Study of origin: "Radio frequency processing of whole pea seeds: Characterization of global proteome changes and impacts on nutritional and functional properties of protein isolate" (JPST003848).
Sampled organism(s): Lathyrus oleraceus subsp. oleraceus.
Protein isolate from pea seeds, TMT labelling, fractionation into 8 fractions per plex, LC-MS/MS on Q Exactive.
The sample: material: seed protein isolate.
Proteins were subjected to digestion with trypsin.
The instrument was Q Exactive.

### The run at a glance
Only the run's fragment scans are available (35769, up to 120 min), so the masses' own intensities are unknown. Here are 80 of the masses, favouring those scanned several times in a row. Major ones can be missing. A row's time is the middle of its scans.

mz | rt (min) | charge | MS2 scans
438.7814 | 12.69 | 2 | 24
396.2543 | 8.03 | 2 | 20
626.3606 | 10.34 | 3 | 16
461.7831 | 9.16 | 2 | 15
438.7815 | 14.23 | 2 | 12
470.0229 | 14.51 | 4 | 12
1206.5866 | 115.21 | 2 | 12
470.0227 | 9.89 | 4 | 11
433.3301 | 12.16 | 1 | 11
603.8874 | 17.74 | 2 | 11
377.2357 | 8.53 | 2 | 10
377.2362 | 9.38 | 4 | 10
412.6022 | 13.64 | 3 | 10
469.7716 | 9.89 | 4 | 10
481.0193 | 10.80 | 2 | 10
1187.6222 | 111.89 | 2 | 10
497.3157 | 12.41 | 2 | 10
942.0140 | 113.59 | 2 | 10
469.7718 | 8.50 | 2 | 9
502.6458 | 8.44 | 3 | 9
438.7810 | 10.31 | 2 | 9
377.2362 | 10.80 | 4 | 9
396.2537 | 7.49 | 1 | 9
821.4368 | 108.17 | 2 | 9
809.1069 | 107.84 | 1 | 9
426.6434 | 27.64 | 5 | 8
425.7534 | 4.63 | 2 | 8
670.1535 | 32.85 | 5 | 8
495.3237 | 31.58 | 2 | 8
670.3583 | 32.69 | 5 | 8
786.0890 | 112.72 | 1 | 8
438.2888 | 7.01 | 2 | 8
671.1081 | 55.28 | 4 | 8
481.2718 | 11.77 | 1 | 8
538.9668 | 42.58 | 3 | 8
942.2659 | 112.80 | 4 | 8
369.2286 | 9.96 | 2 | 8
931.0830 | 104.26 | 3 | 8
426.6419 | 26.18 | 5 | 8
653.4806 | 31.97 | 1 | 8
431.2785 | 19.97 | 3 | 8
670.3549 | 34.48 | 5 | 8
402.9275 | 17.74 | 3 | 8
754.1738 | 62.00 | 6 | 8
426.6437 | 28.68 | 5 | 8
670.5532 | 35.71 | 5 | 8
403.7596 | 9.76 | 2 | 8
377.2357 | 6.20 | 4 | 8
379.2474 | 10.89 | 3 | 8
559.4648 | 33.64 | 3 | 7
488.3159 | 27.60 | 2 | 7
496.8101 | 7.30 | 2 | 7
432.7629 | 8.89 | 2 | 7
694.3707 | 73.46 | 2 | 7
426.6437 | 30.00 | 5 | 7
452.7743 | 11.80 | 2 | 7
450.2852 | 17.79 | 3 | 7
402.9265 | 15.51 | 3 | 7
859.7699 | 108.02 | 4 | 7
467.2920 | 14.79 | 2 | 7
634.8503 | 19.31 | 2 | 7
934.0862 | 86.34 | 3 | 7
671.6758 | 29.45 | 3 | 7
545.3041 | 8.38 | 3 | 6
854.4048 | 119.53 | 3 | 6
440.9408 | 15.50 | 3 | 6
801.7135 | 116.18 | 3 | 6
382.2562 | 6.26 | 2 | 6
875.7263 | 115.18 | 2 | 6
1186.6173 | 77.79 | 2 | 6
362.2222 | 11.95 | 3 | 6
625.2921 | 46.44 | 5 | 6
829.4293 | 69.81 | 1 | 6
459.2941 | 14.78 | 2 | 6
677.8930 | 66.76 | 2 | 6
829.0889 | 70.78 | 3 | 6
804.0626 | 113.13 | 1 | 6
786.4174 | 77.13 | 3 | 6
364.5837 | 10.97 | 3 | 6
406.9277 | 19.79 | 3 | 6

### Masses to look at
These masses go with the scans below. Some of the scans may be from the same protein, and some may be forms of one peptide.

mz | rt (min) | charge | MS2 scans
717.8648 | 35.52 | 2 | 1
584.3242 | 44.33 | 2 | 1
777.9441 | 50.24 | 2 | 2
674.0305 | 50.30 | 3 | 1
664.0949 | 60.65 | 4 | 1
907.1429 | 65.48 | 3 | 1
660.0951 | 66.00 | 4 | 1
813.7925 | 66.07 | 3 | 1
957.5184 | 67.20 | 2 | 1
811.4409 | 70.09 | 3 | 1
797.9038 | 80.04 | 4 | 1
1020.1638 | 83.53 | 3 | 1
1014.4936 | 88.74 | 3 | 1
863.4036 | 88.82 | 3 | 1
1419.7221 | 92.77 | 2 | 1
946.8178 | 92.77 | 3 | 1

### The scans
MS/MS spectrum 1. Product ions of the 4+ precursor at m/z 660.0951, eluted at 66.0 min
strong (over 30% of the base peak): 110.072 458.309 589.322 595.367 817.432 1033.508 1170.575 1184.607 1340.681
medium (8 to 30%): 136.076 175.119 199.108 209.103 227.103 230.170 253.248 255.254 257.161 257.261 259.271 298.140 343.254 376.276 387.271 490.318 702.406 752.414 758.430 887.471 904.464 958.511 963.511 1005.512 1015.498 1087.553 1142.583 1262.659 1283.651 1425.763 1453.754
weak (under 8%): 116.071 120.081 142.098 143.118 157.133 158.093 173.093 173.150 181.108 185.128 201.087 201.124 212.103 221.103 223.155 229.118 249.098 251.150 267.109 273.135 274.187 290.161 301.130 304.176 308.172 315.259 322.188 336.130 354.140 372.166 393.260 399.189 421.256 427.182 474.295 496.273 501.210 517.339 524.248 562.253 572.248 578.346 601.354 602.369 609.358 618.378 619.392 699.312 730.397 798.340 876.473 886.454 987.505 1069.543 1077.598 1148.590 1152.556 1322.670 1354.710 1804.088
Fragment matches: y1 +R (175.119); y2 +V (274.187); y3 +I (387.271); y4 +A (458.309); y5 +H (595.367); y6 +Y (758.430); y7 +E (887.471); y8 +A (958.511); y9 +E (1087.553); y10 +P (1184.607); y12 +GI (1354.710); b1 +(+229.16)-L (343.254); b2 +M (474.295); b3 +D (589.322); b4 +I (702.406); b5 +D (817.432); b6 +S (904.464); b7 +E (1033.508); b8 +H (1170.575); b9 +L (1283.651); b10 +G (1340.681); b11 +I (1453.754); y1-17 (158.093); y2-17 (257.161); y5-17 (578.346); y9-18 (1069.543); b6-18 (886.454); b7-18 (1015.498); b8-18 (1152.556); b10-18 (1322.670); a1 (315.259); a6 (876.473); a7 (1005.512); a11 (1425.763); internal AI-28 (157.133); internal EA-28 (173.093); internal HA-28 (181.108); internal AI (185.128); internal PE-28 (199.108); internal EA (201.087); internal DI-28 (201.124); internal HA (209.103); internal HL-28 (223.155); internal PE (227.103); internal DI (229.118); internal EH-18 (249.098); internal HL (251.150); internal EH (267.109); internal YH-28 (273.135); internal PEA (298.140); internal YH (301.130); internal HLG (308.172); internal HAI (322.188); internal SEH-18 (336.130); internal SEH (354.140); internal YHA (372.166); internal HLGI (421.256); internal PEAE (427.182); internal AEYH (501.210); imm H (110.072); imm Y (136.076); tag ion (230.170)
Matches:
* (+229.16)-LMDIDSEHLGIPEAEYHAIVR (confidence 99%)
Source protein: Proliferating cell nuclear antigen (PCNA, O82134)

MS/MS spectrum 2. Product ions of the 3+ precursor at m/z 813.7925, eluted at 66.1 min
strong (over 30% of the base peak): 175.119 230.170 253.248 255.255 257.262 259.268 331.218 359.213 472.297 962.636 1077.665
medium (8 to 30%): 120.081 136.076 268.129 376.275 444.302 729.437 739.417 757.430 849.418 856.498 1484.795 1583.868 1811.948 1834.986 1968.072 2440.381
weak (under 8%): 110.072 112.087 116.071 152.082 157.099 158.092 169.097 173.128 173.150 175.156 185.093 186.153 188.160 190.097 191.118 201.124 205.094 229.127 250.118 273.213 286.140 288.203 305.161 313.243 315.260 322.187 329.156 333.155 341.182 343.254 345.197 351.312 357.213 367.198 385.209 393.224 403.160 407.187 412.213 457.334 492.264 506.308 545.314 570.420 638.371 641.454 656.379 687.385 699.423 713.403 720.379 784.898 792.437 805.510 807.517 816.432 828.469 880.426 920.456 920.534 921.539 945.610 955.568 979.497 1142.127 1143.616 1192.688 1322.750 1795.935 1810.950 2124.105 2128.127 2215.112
Fragment matches: y1 +R (175.119); y2 +F (322.187); y3 +A (393.224); y4 +L (506.308); y6 +K(+229.16)V (962.636); y7 +D (1077.665); y8 +D (1192.688); y10 +YE (1484.795); y11 +V (1583.868); y11^2 (792.437); y15 (1968.072); b1 +(+229.16)-E (359.213); b2 +I (472.297); b4 +PS (656.379); b5 +T (757.430); b6 +V (856.498); b7 +V (955.568); b12 (1834.986); y1-17 (158.092); y2-17 (305.161); y6-17 (945.610); b4-18 (638.371); b5-18 (739.417); a1 (331.218); a2 (444.302); a5 (729.437); internal TV-28 (173.128); internal PS (185.093); internal TV (201.124); internal PST-18 (268.129); internal PST (286.140); internal PSTV (385.209); internal K(+229.16)V (457.334); internal K(+229.16)VL (570.420); internal K(+229.16)VLA (641.454); internal DDK(+229.16)V (687.385); imm R-17 (112.087); imm F (120.081); imm Y (136.076); tag ion (230.170)
Matches:
* (+229.16)-EIPSTVVYEDDK(+229.16)VLAFR (confidence 99%)
Source protein: Histidine triad nucleotide-binding protein 1 (KIW84_012263, A0A9D5GW15)

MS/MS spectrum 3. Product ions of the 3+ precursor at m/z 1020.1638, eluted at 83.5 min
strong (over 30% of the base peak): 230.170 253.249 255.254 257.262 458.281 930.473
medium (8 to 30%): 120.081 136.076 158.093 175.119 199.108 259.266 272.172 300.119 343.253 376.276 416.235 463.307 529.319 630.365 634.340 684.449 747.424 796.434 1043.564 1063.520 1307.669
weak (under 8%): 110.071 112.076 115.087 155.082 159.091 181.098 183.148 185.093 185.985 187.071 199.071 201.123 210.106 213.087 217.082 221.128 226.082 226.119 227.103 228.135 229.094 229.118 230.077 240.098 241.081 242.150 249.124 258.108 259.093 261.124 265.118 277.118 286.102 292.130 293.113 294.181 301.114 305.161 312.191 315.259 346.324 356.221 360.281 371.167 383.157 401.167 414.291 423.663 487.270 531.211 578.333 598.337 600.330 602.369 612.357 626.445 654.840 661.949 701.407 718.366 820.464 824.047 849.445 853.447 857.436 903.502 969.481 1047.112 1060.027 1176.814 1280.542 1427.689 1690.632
Fragment matches: y1 +K(+229.16) (376.276); y2 +S (463.307); y3 +D (578.333); y5 +EL (820.464); b2 +(+229.16)-AD (416.235); b3 +A (487.270); b4 +F (634.340); b5 +L (747.424); b8 +SND (1063.520); y6-64 (903.502); imm F (120.081); imm Y (136.076); imm W (159.091); tag ion (230.170)
Matches:
* (+229.16)-ADAFLSNDYYESDIAWM(+15.99)ELDSK(+229.16) as its M+1 isotope (confidence 65%)
* (+229.16)-ADAFLSNDYYESDIAW(+15.99)MELDSK(+229.16) as its M+1 isotope (confidence 5%)
Source protein: Nudix hydrolase 3 (KIW84_040839, A0A9D4X8K8), if the peptide is right

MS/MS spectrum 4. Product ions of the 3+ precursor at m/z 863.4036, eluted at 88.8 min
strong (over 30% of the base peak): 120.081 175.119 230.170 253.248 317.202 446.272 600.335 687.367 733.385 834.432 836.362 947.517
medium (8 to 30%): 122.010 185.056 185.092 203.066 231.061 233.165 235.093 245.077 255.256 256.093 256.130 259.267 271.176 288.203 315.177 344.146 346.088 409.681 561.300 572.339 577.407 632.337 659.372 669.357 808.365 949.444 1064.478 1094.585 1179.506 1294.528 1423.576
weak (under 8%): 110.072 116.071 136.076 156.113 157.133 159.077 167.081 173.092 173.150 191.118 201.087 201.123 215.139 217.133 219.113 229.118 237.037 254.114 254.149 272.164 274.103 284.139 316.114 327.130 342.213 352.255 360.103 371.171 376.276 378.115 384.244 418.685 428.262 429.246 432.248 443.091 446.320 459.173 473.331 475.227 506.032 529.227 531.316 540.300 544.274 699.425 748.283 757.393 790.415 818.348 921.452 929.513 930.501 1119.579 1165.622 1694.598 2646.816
Fragment matches: y1 +R (175.119); y2 +I (288.203); y4 +SA (446.272); y5 +D (561.300); y6 +A (632.337); y7 +T (733.385); y8 +T (834.432); y9 +L (947.517); y10 +F (1094.585); y11 +A (1165.622); b1 +[+229.1629]-S (317.202); b3 +PW (600.335); b4 +S (687.367); b5 +C[+45.9877] (836.362); b6 +L (949.444); b7 +D (1064.478); b8 +D (1179.506); b9 +D (1294.528); b10 +E (1423.576); y2-17 (271.176); y3-17 (342.213); y4-18 (428.262); y4-17 (429.246); y5-17 (544.274); y9-18 (929.513); b4-18 (669.357); b5-18 (818.348); a3 (572.339); a4 (659.372); a5 (808.365); a6 (921.452); internal SA (159.077); internal TA (173.092); internal DS-18 (185.056); internal AF-28 (191.118); internal EA (201.087); internal LD-28 (201.123); internal DS (203.066); internal LT (215.139); internal AF (219.113); internal LD (229.118); internal DD (231.061); internal SC[+45.9877] (237.037); internal DE (245.077); internal ADS-18 (256.093); internal ADS (274.103); internal PW (284.139); internal DEA (316.114); internal LDD (344.146); internal DDD (346.088); internal DDE (360.103); internal PWS (371.171); internal C[+45.9877]LD (378.115); internal LDDD (459.173); internal PWSC[+45.9877]LD (748.283); imm F (120.081); tag ion (230.170)
Matches:
* [+229.1629]-SPWSC[+45.9877]LDDDEAFLTTADSAIR (confidence 90%)
Source protein: Nudix hydrolase 3 (KIW84_040839, A0A9D4X8K8)

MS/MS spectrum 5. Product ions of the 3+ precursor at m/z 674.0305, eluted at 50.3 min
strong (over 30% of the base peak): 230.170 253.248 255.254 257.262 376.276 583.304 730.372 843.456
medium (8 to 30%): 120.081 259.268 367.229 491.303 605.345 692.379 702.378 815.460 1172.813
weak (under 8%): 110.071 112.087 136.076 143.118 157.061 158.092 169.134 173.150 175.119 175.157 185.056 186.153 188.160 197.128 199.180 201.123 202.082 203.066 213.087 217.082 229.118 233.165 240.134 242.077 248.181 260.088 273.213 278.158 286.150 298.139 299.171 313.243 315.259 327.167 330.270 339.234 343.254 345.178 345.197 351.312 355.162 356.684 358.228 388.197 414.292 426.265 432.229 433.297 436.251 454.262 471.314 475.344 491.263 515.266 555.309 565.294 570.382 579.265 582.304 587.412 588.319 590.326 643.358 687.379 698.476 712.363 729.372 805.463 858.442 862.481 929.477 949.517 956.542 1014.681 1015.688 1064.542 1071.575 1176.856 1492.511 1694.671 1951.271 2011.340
Fragment matches: y1 +K(+229.16) (376.276); y2 +D (491.303); y3 +N (605.345); y4 +S (692.379); y5 +L (805.463); y6 +G (862.481); y7 +S (949.517); y8 +D (1064.542); b1 +(+229.16)-H (367.229); b2 +S (454.262); b3 +E (583.304); b4 +F (730.372); b5 +I (843.456); b6 +L (956.542); b7 +D (1071.575); y3-17 (588.319); b2-18 (436.251); b3-18 (565.294); b4-18 (712.363); b4-18^2 (356.684); a1 (339.234); a2 (426.265); a3 (555.309); a4 (702.378); a5 (815.460); internal DS-18 (185.056); internal LS (201.123); internal SN (202.082); internal DS (203.066); internal SE (217.082); internal LD (229.118); internal DSG-18 (242.077); internal DSG (260.088); internal SGLS (345.178); imm H (110.071); imm F (120.081); tag ion (230.170)
Matches:
* (+229.16)-HSEFILDSGLSNDK(+229.16) (confidence 99%)
Source protein: Nudix hydrolase 3 (KIW84_040839, A0A9D4X8K8)

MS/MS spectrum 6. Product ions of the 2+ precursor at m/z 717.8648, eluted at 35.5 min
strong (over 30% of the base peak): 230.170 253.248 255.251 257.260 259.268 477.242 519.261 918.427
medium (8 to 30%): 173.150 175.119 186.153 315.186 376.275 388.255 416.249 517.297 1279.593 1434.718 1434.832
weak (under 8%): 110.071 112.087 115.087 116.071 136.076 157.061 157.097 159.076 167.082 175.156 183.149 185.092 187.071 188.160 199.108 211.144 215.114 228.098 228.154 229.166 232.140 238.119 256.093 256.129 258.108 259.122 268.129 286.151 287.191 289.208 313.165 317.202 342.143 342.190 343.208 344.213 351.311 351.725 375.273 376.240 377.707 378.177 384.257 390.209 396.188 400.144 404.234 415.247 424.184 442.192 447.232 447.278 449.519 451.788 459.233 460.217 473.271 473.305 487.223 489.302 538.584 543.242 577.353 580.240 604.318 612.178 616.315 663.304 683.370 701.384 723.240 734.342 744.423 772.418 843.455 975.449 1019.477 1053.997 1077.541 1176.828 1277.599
Fragment matches: y1 +R (175.119); y2 +G (232.140); y4 +SA (390.209); y5 +S (477.242); y7 +AD (663.304); y8 +A (734.342); y10 +PS (918.427); y11 +T (1019.477); b1 +(+229.16)-W (416.249); b2 +T (517.297); b4 +PS (701.384); b5 +A (772.418); b6 +A (843.455); y2-17 (215.114); y3-17 (286.151); y5-18 (459.233); y5-17 (460.217); b4-18 (683.370); a1 (388.255); a2 (489.302); a5 (744.423); prec (1434.718); internal PSA-18 (238.119); internal PSA (256.129); internal AAD (258.108); internal PSAAD (442.192); imm R-17 (112.087); tag ion (230.170)
Matches:
* (+229.16)-WTPSAADSSAGR (confidence 99%)
Source protein: Endochitinase (P36907)

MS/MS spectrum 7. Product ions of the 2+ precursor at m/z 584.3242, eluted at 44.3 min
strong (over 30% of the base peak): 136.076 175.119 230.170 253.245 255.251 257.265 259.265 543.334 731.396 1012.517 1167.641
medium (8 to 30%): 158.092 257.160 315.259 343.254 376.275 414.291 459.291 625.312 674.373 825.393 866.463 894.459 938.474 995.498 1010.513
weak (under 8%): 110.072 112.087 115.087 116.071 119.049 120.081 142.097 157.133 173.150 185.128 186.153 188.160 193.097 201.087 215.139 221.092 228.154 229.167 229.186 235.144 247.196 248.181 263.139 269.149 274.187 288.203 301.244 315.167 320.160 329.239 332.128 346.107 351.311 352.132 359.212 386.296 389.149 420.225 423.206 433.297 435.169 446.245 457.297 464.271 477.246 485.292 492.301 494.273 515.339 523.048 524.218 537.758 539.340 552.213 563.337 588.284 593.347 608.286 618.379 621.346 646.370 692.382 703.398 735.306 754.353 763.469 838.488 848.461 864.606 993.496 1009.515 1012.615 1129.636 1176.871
Fragment matches: y1 +R (175.119); y2 +V (274.187); y4 +GY (494.273); y5 +M (625.312); y6 +E (754.353); y7 +A (825.393); b1 +(+229.16)-I (343.254); b2 +A (414.291); b3 +E (543.334); b4 +M (674.373); b5 +G (731.396); b6 +Y (894.459); y1-17 (158.092); y2-17 (257.160); y3-17 (420.225); y4-17 (477.246); y5-17 (608.286); a1 (315.259); a2 (386.296); a3 (515.339); a5 (703.398); a6 (866.463); prec (1167.641); internal GYV (320.160); internal AEM (332.128); internal MGY (352.132); internal AEMG (389.149); imm R-17 (112.087); imm Y (136.076); tag ion (230.170)
Matches:
* (+229.16)-IAEMGYVR (confidence 99%)
Source protein: Proliferating cell nuclear antigen (PCNA, O82134)

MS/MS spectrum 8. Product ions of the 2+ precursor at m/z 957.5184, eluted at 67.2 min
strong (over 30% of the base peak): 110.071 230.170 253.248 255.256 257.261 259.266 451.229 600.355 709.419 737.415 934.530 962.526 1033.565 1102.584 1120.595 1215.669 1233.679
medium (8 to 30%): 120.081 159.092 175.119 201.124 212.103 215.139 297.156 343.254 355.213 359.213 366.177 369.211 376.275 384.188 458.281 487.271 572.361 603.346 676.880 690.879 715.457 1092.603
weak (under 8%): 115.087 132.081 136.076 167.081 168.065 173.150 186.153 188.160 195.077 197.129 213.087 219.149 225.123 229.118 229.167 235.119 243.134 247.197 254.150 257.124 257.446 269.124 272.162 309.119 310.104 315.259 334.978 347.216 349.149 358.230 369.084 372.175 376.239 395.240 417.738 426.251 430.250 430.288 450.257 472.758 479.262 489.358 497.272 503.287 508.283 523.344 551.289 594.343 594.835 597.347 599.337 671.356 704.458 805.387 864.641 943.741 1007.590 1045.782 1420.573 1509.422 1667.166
Fragment matches: b1 +(+229.16)-E (359.213); b2 +A (430.250); b3 +G (487.271); b4 +L (600.355); b5 +H (737.415); b7 +PQ (962.526); b8 +A (1033.565); b9 +S (1120.595); b10 +L (1233.679); b11^2 +F (690.879); b8-18^2 (508.283); b9-18 (1102.584); b10-18 (1215.669); a4 (572.361); a5 (709.419); a7 (934.530); a9 (1092.603); internal ASL-18 (254.150); internal ASL (272.162); internal PQA (297.156); internal PQAS (384.188); internal PQASL (497.272); imm H (110.071); imm F (120.081); tag ion (230.170)
Matches:
* (+229.16)-EAGLHPQASLFVELSS (confidence 75%)
Source protein: Plant UBX domain-containing protein 10 (KIW84_061458, A0A9D4W2J0), if the peptide is right

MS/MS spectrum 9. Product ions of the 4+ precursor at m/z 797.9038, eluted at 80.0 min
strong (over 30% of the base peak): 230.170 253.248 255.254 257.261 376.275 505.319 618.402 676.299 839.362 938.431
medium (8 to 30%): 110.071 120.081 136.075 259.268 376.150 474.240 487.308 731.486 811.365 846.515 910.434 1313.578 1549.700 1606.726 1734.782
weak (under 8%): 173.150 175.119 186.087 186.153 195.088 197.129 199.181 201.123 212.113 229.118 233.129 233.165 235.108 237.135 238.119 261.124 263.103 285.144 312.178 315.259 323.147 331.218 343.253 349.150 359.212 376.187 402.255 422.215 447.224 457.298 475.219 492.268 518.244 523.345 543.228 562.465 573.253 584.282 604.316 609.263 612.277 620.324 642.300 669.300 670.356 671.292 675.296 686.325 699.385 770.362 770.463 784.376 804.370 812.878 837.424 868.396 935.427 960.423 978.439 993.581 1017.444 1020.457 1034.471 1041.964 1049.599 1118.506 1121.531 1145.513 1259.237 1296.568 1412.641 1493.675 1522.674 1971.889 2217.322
Fragment matches: y1 +K(+229.16) (376.275); y2 +E (505.319); y3 +I (618.402); y4 +L (731.486); y5 +D (846.515); y6 +F (993.581); b1 +(+229.16)-E (359.212); b2 +D (474.240); b4 +SD (676.299); b5 +Y (839.362); b6 +V (938.431); b9 +PYD (1313.578); b10 +V (1412.641); b11 +H (1549.700); b12 +G (1606.726); b13 +Q (1734.782); b16^2 +YGQ (1041.964); y2-18 (487.308); a1 (331.218); a5 (811.365); a6 (910.434); internal GQ (186.087); internal HG (195.088); internal VP (197.129); internal DL-28 (201.123); internal DL (229.118); internal PY-28 (233.129); internal FD-28 (235.108); internal VH (237.135); internal PY (261.124); internal FD (263.103); internal HGQ (323.147); internal GQY (349.150); internal PYD (376.150); internal LFD (376.187); internal VHGQ (422.215); internal DYVP (475.219); internal PYDVH (612.277); internal PYDVHG (669.300); imm H (110.071); imm F (120.081); imm Y (136.075); tag ion (230.170)
Matches:
* (+229.16)-EDSDYVPYDVHGQYGQLFDLIEK(+229.16) (confidence 99%)
Source protein: Nudix hydrolase 3 (KIW84_040839, A0A9D4X8K8)

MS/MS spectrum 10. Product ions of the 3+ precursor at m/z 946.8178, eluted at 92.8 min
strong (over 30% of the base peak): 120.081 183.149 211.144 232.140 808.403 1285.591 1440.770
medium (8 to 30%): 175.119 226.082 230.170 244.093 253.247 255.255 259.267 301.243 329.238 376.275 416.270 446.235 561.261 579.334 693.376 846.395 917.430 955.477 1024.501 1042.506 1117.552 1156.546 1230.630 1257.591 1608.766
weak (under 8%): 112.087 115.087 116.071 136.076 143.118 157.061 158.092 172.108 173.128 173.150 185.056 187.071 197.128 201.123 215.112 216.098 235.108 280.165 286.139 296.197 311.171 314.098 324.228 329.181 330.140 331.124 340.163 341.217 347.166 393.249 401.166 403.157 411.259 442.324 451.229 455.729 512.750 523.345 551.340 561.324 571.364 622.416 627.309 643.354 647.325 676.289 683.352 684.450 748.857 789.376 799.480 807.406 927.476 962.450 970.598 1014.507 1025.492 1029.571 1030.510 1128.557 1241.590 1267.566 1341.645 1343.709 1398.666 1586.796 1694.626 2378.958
Fragment matches: y1 +R (175.119); y2 +G (232.140); y3 +D (347.166); y4 +V (446.235); y5 +D (561.261); y6 +D (676.289); y7 +I (789.376); y8 +G (846.395); y9 +A (917.430); y10 +L (1030.510); y11 +S (1117.552); y12 +I (1230.630); y13 +I (1343.709); y14 +P (1440.770); b1 +(+229.16)-V (329.238); b2 +S (416.270); b3 +Y (579.334); b4 +N (693.376); b5 +D (808.403); b6 +F (955.477); b7 +S (1042.506); b8 +N (1156.546); b9 +E (1285.591); b10 +I (1398.666); y1-17 (158.092); y2-17 (215.112); y3-17 (330.140); b3-18 (561.324); b7-18 (1024.501); a1 (301.243); a3 (551.340); a6 (927.476); a7 (1014.507); a8 (1128.557); a9 (1257.591); internal IS-28 (173.128); internal IP-28 (183.149); internal IS (201.123); internal IP (211.144); internal NE-28 (216.098); internal NE-18 (226.082); internal FS (235.108); internal NE (244.093); internal GID (286.139); internal IPI (324.228); internal SLAG (329.181); internal SNE (331.124); internal GIDD (401.166); internal PIIS (411.259); imm R-17 (112.087); imm F (120.081); imm Y (136.076); tag ion (230.170)
Matches:
* (+229.16)-VSYNDFSNEIPIISLAGIDDVDGR (confidence 99%)
Source protein: Naringenin,2-oxoglutarate 3-dioxygenase (KIW84_043023, A0A9D4XGB9)

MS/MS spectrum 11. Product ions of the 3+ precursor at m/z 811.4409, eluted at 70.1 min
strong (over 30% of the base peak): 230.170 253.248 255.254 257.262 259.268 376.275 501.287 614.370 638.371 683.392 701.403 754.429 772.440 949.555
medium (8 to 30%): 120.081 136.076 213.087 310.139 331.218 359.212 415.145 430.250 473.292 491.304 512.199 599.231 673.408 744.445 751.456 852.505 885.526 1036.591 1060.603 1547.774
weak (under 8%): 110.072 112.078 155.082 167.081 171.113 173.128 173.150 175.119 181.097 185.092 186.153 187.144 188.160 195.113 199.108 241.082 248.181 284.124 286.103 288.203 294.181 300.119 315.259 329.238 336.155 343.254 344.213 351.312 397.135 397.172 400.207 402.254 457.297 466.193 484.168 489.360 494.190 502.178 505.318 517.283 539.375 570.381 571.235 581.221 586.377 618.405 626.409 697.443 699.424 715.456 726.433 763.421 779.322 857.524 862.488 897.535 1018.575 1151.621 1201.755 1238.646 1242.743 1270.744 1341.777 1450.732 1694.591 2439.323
Fragment matches: y1 +K(+229.16) (376.275); y2 +D (491.304); y3 +F (638.371); y4 +I (751.456); y5 +T (852.505); y6 +P (949.555); y7 +S (1036.591); y8 +D (1151.621); y9 +S (1238.646); y11 +PD (1450.732); y12 +P (1547.774); b1 +(+229.16)-E (359.212); b2 +A (430.250); b3 +A (501.287); b4 +L (614.370); b5 +S (701.403); b6 +A (772.440); b7 +I (885.526); y7-18 (1018.575); b5-18 (683.392); b6-18 (754.429); a1 (331.218); a2 (402.254); a3 (473.292); a4 (586.377); a5 (673.408); a6 (744.445); a7 (857.524); internal SP-18 (167.081); internal PT-28 (171.113); internal PT-18 (181.097); internal SP (185.092); internal PP (195.113); internal PT (199.108); internal PD (213.087); internal PDS (300.119); internal PPD (310.139); internal PPDS (397.172); internal PDSD (415.145); internal PDSDS (502.178); internal PPDSD (512.199); internal PPDSDS (599.231); imm F (120.081); tag ion (230.170)
Matches:
* (+229.16)-EAALSAIPPDSDSPTIFDK(+229.16) (confidence 99%)
Source protein: Histidine triad nucleotide-binding protein 1 (KIW84_012263, A0A9D5GW15)

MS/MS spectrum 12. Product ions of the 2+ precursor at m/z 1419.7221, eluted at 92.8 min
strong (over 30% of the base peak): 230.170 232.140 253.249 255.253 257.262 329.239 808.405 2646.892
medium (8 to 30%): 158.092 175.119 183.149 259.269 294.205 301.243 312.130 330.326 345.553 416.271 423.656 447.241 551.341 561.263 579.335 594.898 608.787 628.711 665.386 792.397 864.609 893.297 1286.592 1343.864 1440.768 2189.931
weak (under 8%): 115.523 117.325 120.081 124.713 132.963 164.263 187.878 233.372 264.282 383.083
Same neutral mass as scan 10, in a different charge state and at about the same time. Recurring here: scan 10's b1, b2, b3, b5, y1, y2, y5 and y14.
Fragment matches: y1 +R (175.119); y2 +G (232.140); y5 +DVD (561.263); y14 (1440.768); b1 +(+229.16)-V (329.239); b2 +S (416.271); b3 +Y (579.335); b5 +ND (808.405); y1-17 (158.092); a1 (301.243); a3 (551.341); imm F (120.081); tag ion (230.170)
Matches:
* (+229.16)-VSYNDFSNEIPIISLAGIDDVDGR (confidence 90%)
Source protein: Naringenin,2-oxoglutarate 3-dioxygenase (KIW84_043023, A0A9D4XGB9)

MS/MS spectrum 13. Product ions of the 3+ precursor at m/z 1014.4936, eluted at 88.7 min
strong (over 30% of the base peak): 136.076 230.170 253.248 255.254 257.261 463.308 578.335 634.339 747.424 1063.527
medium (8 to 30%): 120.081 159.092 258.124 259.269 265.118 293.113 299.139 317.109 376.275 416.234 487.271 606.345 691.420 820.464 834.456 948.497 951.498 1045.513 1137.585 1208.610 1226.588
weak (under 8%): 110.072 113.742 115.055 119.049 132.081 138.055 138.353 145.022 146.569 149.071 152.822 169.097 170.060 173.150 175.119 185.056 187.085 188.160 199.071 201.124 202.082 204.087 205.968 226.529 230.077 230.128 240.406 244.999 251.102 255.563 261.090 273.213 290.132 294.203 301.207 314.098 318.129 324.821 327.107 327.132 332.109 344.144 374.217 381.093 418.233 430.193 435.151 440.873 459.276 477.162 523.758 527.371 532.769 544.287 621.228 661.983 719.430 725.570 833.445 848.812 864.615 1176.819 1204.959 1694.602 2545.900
Fragment matches: y1 +K(+229.16) (376.275); y2 +S (463.308); y3 +D (578.335); y4 +L (691.420); y5 +E (820.464); y6 +M (951.498); y7 +W (1137.585); y8 +A (1208.610); b1 +(+229.16)-A (301.207); b2 +D (416.234); b3 +A (487.271); b4 +F (634.339); b5 +L (747.424); b6 +S (834.456); b7 +N (948.497); b8 +D (1063.527); b9 +Y (1226.588); b8-18 (1045.513); a1 (273.213); a3 (459.276); a4 (606.345); a5 (719.430); internal LS (201.124); internal SN (202.082); internal ND (230.077); internal AW-28 (230.128); internal AW (258.124); internal ME (261.090); internal YE-28 (265.118); internal WM-28 (290.132); internal YE (293.113); internal YY-28 (299.139); internal ESD-18 (314.098); internal SND (317.109); internal WM (318.129); internal YY (327.132); internal ESD (332.109); internal LSND (430.193); imm F (120.081); imm Y (136.076); imm W (159.092); tag ion (230.170)
Matches:
* (+229.16)-ADAFLSNDYYESDIAWMELDSK(+229.16) (confidence 99%)
Source protein: Nudix hydrolase 3 (KIW84_040839, A0A9D4X8K8)

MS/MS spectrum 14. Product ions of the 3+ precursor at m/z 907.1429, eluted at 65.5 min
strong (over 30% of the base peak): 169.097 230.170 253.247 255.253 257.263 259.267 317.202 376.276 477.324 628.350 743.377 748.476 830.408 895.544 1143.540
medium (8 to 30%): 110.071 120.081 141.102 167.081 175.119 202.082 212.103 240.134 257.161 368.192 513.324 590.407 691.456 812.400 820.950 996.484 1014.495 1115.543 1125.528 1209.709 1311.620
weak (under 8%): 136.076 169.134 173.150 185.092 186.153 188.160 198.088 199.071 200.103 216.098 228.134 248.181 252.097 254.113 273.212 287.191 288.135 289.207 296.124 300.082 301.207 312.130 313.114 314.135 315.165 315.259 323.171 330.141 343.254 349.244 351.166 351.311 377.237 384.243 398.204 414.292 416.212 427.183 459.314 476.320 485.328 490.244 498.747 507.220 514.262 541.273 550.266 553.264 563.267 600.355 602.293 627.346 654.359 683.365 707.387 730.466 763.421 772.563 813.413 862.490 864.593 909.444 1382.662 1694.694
Fragment matches: y1 +K(+229.16) (376.276); y2 +T (477.324); y3 +I (590.407); y4 +T (691.456); y5 +G (748.476); y6 +F (895.544); y9 +SNL (1209.709); b1 +(+229.16)-S (317.202); b3 +PV (513.324); b4 +D (628.350); b5 +D (743.377); b6 +S (830.408); b8 +PS (1014.495); b9 +E (1143.540); b11 +PA (1311.620); b12 +A (1382.662); y2-18 (459.314); y3-17^2 (287.191); y5-18 (730.466); b6-18 (812.400); b7-18 (909.444); b8-18 (996.484); b9-18 (1125.528); a1 (289.207); a3 (485.328); a4 (600.355); a9 (1115.543); internal PA-28 (141.102); internal SP-18 (167.081); internal PA (169.097); internal SP (185.092); internal QS-18 (198.088); internal AQ (200.103); internal SN (202.082); internal QS (216.098); internal NL (228.134); internal PAA (240.134); internal PSE-18 (296.124); internal QSN-18 (312.130); internal PSE (314.135); internal SNL (315.165); internal QSN (330.141); internal PAAQ (368.192); internal PVDD (427.183); internal PSEPAA (553.264); imm F (120.081); tag ion (230.170)
Matches:
* (+229.16)-SPVDDSPSEPAAQSNLFGTITK(+229.16) (confidence 99%)
Source protein: Uncharacterized protein (KIW84_065903, A0A9D5AAW2)

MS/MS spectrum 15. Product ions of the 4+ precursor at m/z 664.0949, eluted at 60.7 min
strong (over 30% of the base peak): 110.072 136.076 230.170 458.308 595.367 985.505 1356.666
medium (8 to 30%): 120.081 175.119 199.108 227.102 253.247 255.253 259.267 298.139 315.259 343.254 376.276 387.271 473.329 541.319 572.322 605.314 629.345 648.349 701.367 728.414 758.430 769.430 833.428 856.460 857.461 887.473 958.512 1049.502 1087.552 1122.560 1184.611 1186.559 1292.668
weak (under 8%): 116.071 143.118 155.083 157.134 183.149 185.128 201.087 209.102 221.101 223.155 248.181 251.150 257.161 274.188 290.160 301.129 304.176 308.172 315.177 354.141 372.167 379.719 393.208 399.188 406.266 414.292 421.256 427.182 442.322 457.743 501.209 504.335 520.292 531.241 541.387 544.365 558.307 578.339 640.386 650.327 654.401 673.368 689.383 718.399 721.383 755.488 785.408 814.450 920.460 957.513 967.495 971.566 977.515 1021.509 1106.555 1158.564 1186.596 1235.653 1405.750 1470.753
Against scan 1, this peptide measures about 16.00 Da heavier. Recurring here: that scan's y3, y4, y5, y6, y7, y8, y9 and y10. Moved by the same mass: that scan's b3 to 605.314, b4 to 718.399, b5 to 833.428, b6 to 920.460, b7 to 1049.502.
Fragment matches: y1 +R (175.119); y2 +V (274.188); y3 +I (387.271); y4 +A (458.308); y5 +H (595.367); y6 +Y (758.430); y6^2 (379.719); y7 +E (887.473); y8 +A (958.512); y9 +E (1087.552); y10 +P (1184.611); b1 +(+229.16)-L (343.254); b3 +M(+15.99)D (605.314); b4 +I (718.399); b5 +D (833.428); b6 +S (920.460); b7 +E (1049.502); b8 +H (1186.559); b9^2 +L (650.327); b10 +G (1356.666); y2-17 (257.161); y5-17 (578.339); b3-64 (541.319); b4-64 (654.401); b5-64 (769.430); b6-64 (856.460); b7-64 (985.505); b8-64 (1122.560); b9-64 (1235.653); b10-64 (1292.668); b11-64 (1405.750); a1 (315.259); a7 (1021.509); a8 (1158.564); internal AI-28 (157.134); internal AI (185.128); internal PE-28 (199.108); internal EA (201.087); internal HA (209.102); internal HL-28 (223.155); internal PE (227.102); internal HL (251.150); internal PEA (298.139); internal YH (301.129); internal HLG (308.172); internal SEH (354.141); internal YHA (372.167); internal HLGI (421.256); internal PEAE (427.182); internal AEYH (501.209); imm H (110.072); imm Y (136.076); tag ion (230.170); b6-64 M+1 (857.461)
Matches:
* (+229.16)-LM(+15.99)DIDSEHLGIPEAEYHAIVR (confidence 99%)
Source protein: Proliferating cell nuclear antigen (PCNA, O82134)

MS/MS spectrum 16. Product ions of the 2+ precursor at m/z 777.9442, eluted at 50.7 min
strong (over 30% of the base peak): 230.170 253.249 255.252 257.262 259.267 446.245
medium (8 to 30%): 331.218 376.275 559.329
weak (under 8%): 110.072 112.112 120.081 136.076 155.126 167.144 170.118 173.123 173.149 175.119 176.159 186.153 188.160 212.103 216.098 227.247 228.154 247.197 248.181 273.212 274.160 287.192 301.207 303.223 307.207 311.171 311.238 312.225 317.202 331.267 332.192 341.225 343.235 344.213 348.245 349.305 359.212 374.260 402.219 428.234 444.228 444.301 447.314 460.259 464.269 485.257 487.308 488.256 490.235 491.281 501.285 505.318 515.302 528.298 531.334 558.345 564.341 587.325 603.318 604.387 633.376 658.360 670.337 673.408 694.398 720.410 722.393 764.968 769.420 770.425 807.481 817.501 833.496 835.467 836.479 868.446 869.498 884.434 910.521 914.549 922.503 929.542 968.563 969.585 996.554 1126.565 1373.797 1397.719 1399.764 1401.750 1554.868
Fragment matches: y1 +K(+229.16) (376.275); y2 +E (505.318); y3 +Q (633.376); y4 +S (720.410); y5 +L (833.496); y6 +Y (996.554); b1 +(+229.16)-T (331.218); b2 +L (444.301); b3 +D (559.329); b4 +Y (722.393); b6 +LS (922.503); y2-18 (487.308); a1 (303.223); a3 (531.334); a4 (694.398); prec (1554.868); imm Y (136.076); tag ion (230.170)
Matches:
* (+229.16)-TLDYLSQEK(+229.16) (confidence 99%)
Source protein: Naringenin,2-oxoglutarate 3-dioxygenase (KIW84_043023, A0A9D4XGB9)

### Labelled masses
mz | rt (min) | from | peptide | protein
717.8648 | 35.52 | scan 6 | (+229.16)-WTPSAADSSAGR | Endochitinase (P36907)
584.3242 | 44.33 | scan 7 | (+229.16)-IAEMGYVR | PCNA
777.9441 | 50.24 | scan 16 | (+229.16)-TLDYLSQEK(+229.16) | Naringenin,2-oxoglutarate 3-dioxygenase (A0A9D4XGB9)
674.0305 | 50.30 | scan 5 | (+229.16)-HSEFILDSGLSNDK(+229.16) | Nudix hydrolase 3 (A0A9D4X8K8)
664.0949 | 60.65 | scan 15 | (+229.16)-LM(+15.99)DIDSEHLGIPEAEYHAIVR | PCNA
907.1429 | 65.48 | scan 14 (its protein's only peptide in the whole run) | (+229.16)-SPVDDSPSEPAAQSNLFGTITK(+229.16) | Uncharacterized protein (A0A9D5AAW2) (rests on one peptide)
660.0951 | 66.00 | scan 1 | (+229.16)-LMDIDSEHLGIPEAEYHAIVR | PCNA
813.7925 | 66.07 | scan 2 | (+229.16)-EIPSTVVYEDDK(+229.16)VLAFR | Histidine triad nucleotide-binding protein 1 (A0A9D5GW15)
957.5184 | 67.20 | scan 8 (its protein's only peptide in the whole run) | (+229.16)-EAGLHPQASLFVELSS (uncertain) | Plant UBX domain-containing protein 10 (A0A9D4W2J0), if the peptide is right (rests on one peptide)
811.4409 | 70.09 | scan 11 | (+229.16)-EAALSAIPPDSDSPTIFDK(+229.16) | Histidine triad nucleotide-binding protein 1 (A0A9D5GW15)
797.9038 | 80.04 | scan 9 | (+229.16)-EDSDYVPYDVHGQYGQLFDLIEK(+229.16) | Nudix hydrolase 3 (A0A9D4X8K8)
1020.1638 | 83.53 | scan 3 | (+229.16)-ADAFLSNDYYESDIAWM(+15.99)ELDSK(+229.16) as its M+1 isotope (uncertain) | Nudix hydrolase 3 (A0A9D4X8K8), if the peptide is right
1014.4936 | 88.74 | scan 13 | (+229.16)-ADAFLSNDYYESDIAWMELDSK(+229.16) | Nudix hydrolase 3 (A0A9D4X8K8)
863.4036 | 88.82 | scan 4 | [+229.1629]-SPWSC[+45.9877]LDDDEAFLTTADSAIR | Nudix hydrolase 3 (A0A9D4X8K8)
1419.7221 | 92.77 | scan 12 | (+229.16)-VSYNDFSNEIPIISLAGIDDVDGR | Naringenin,2-oxoglutarate 3-dioxygenase (A0A9D4XGB9)
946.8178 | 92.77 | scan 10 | (+229.16)-VSYNDFSNEIPIISLAGIDDVDGR | Naringenin,2-oxoglutarate 3-dioxygenase (A0A9D4XGB9)

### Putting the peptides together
- Scans 1, 7 and 15: 2 peptides of Proliferating cell nuclear antigen (PCNA, O82134). These scans cover residues 118-138 and 241-248 of its 266 residues.
- Scans 2 and 11: 2 peptides of Histidine triad nucleotide-binding protein 1 (KIW84_012263, A0A9D5GW15). These scans cover residues 28-46 and 51-67 of its 153 residues.
- Scans 4, 5, 9 and 13: 4 peptides of Nudix hydrolase 3 (KIW84_040839, A0A9D4X8K8). These scans cover residues 183-205, 296-316, 382-395 and 442-463 of its 788 residues. Scan 3 may belong here too.
- Scans 10, 12 and 16: 2 peptides of Naringenin,2-oxoglutarate 3-dioxygenase (KIW84_043023, A0A9D4XGB9). These scans cover residues 6-14 and 30-53 of its 375 residues.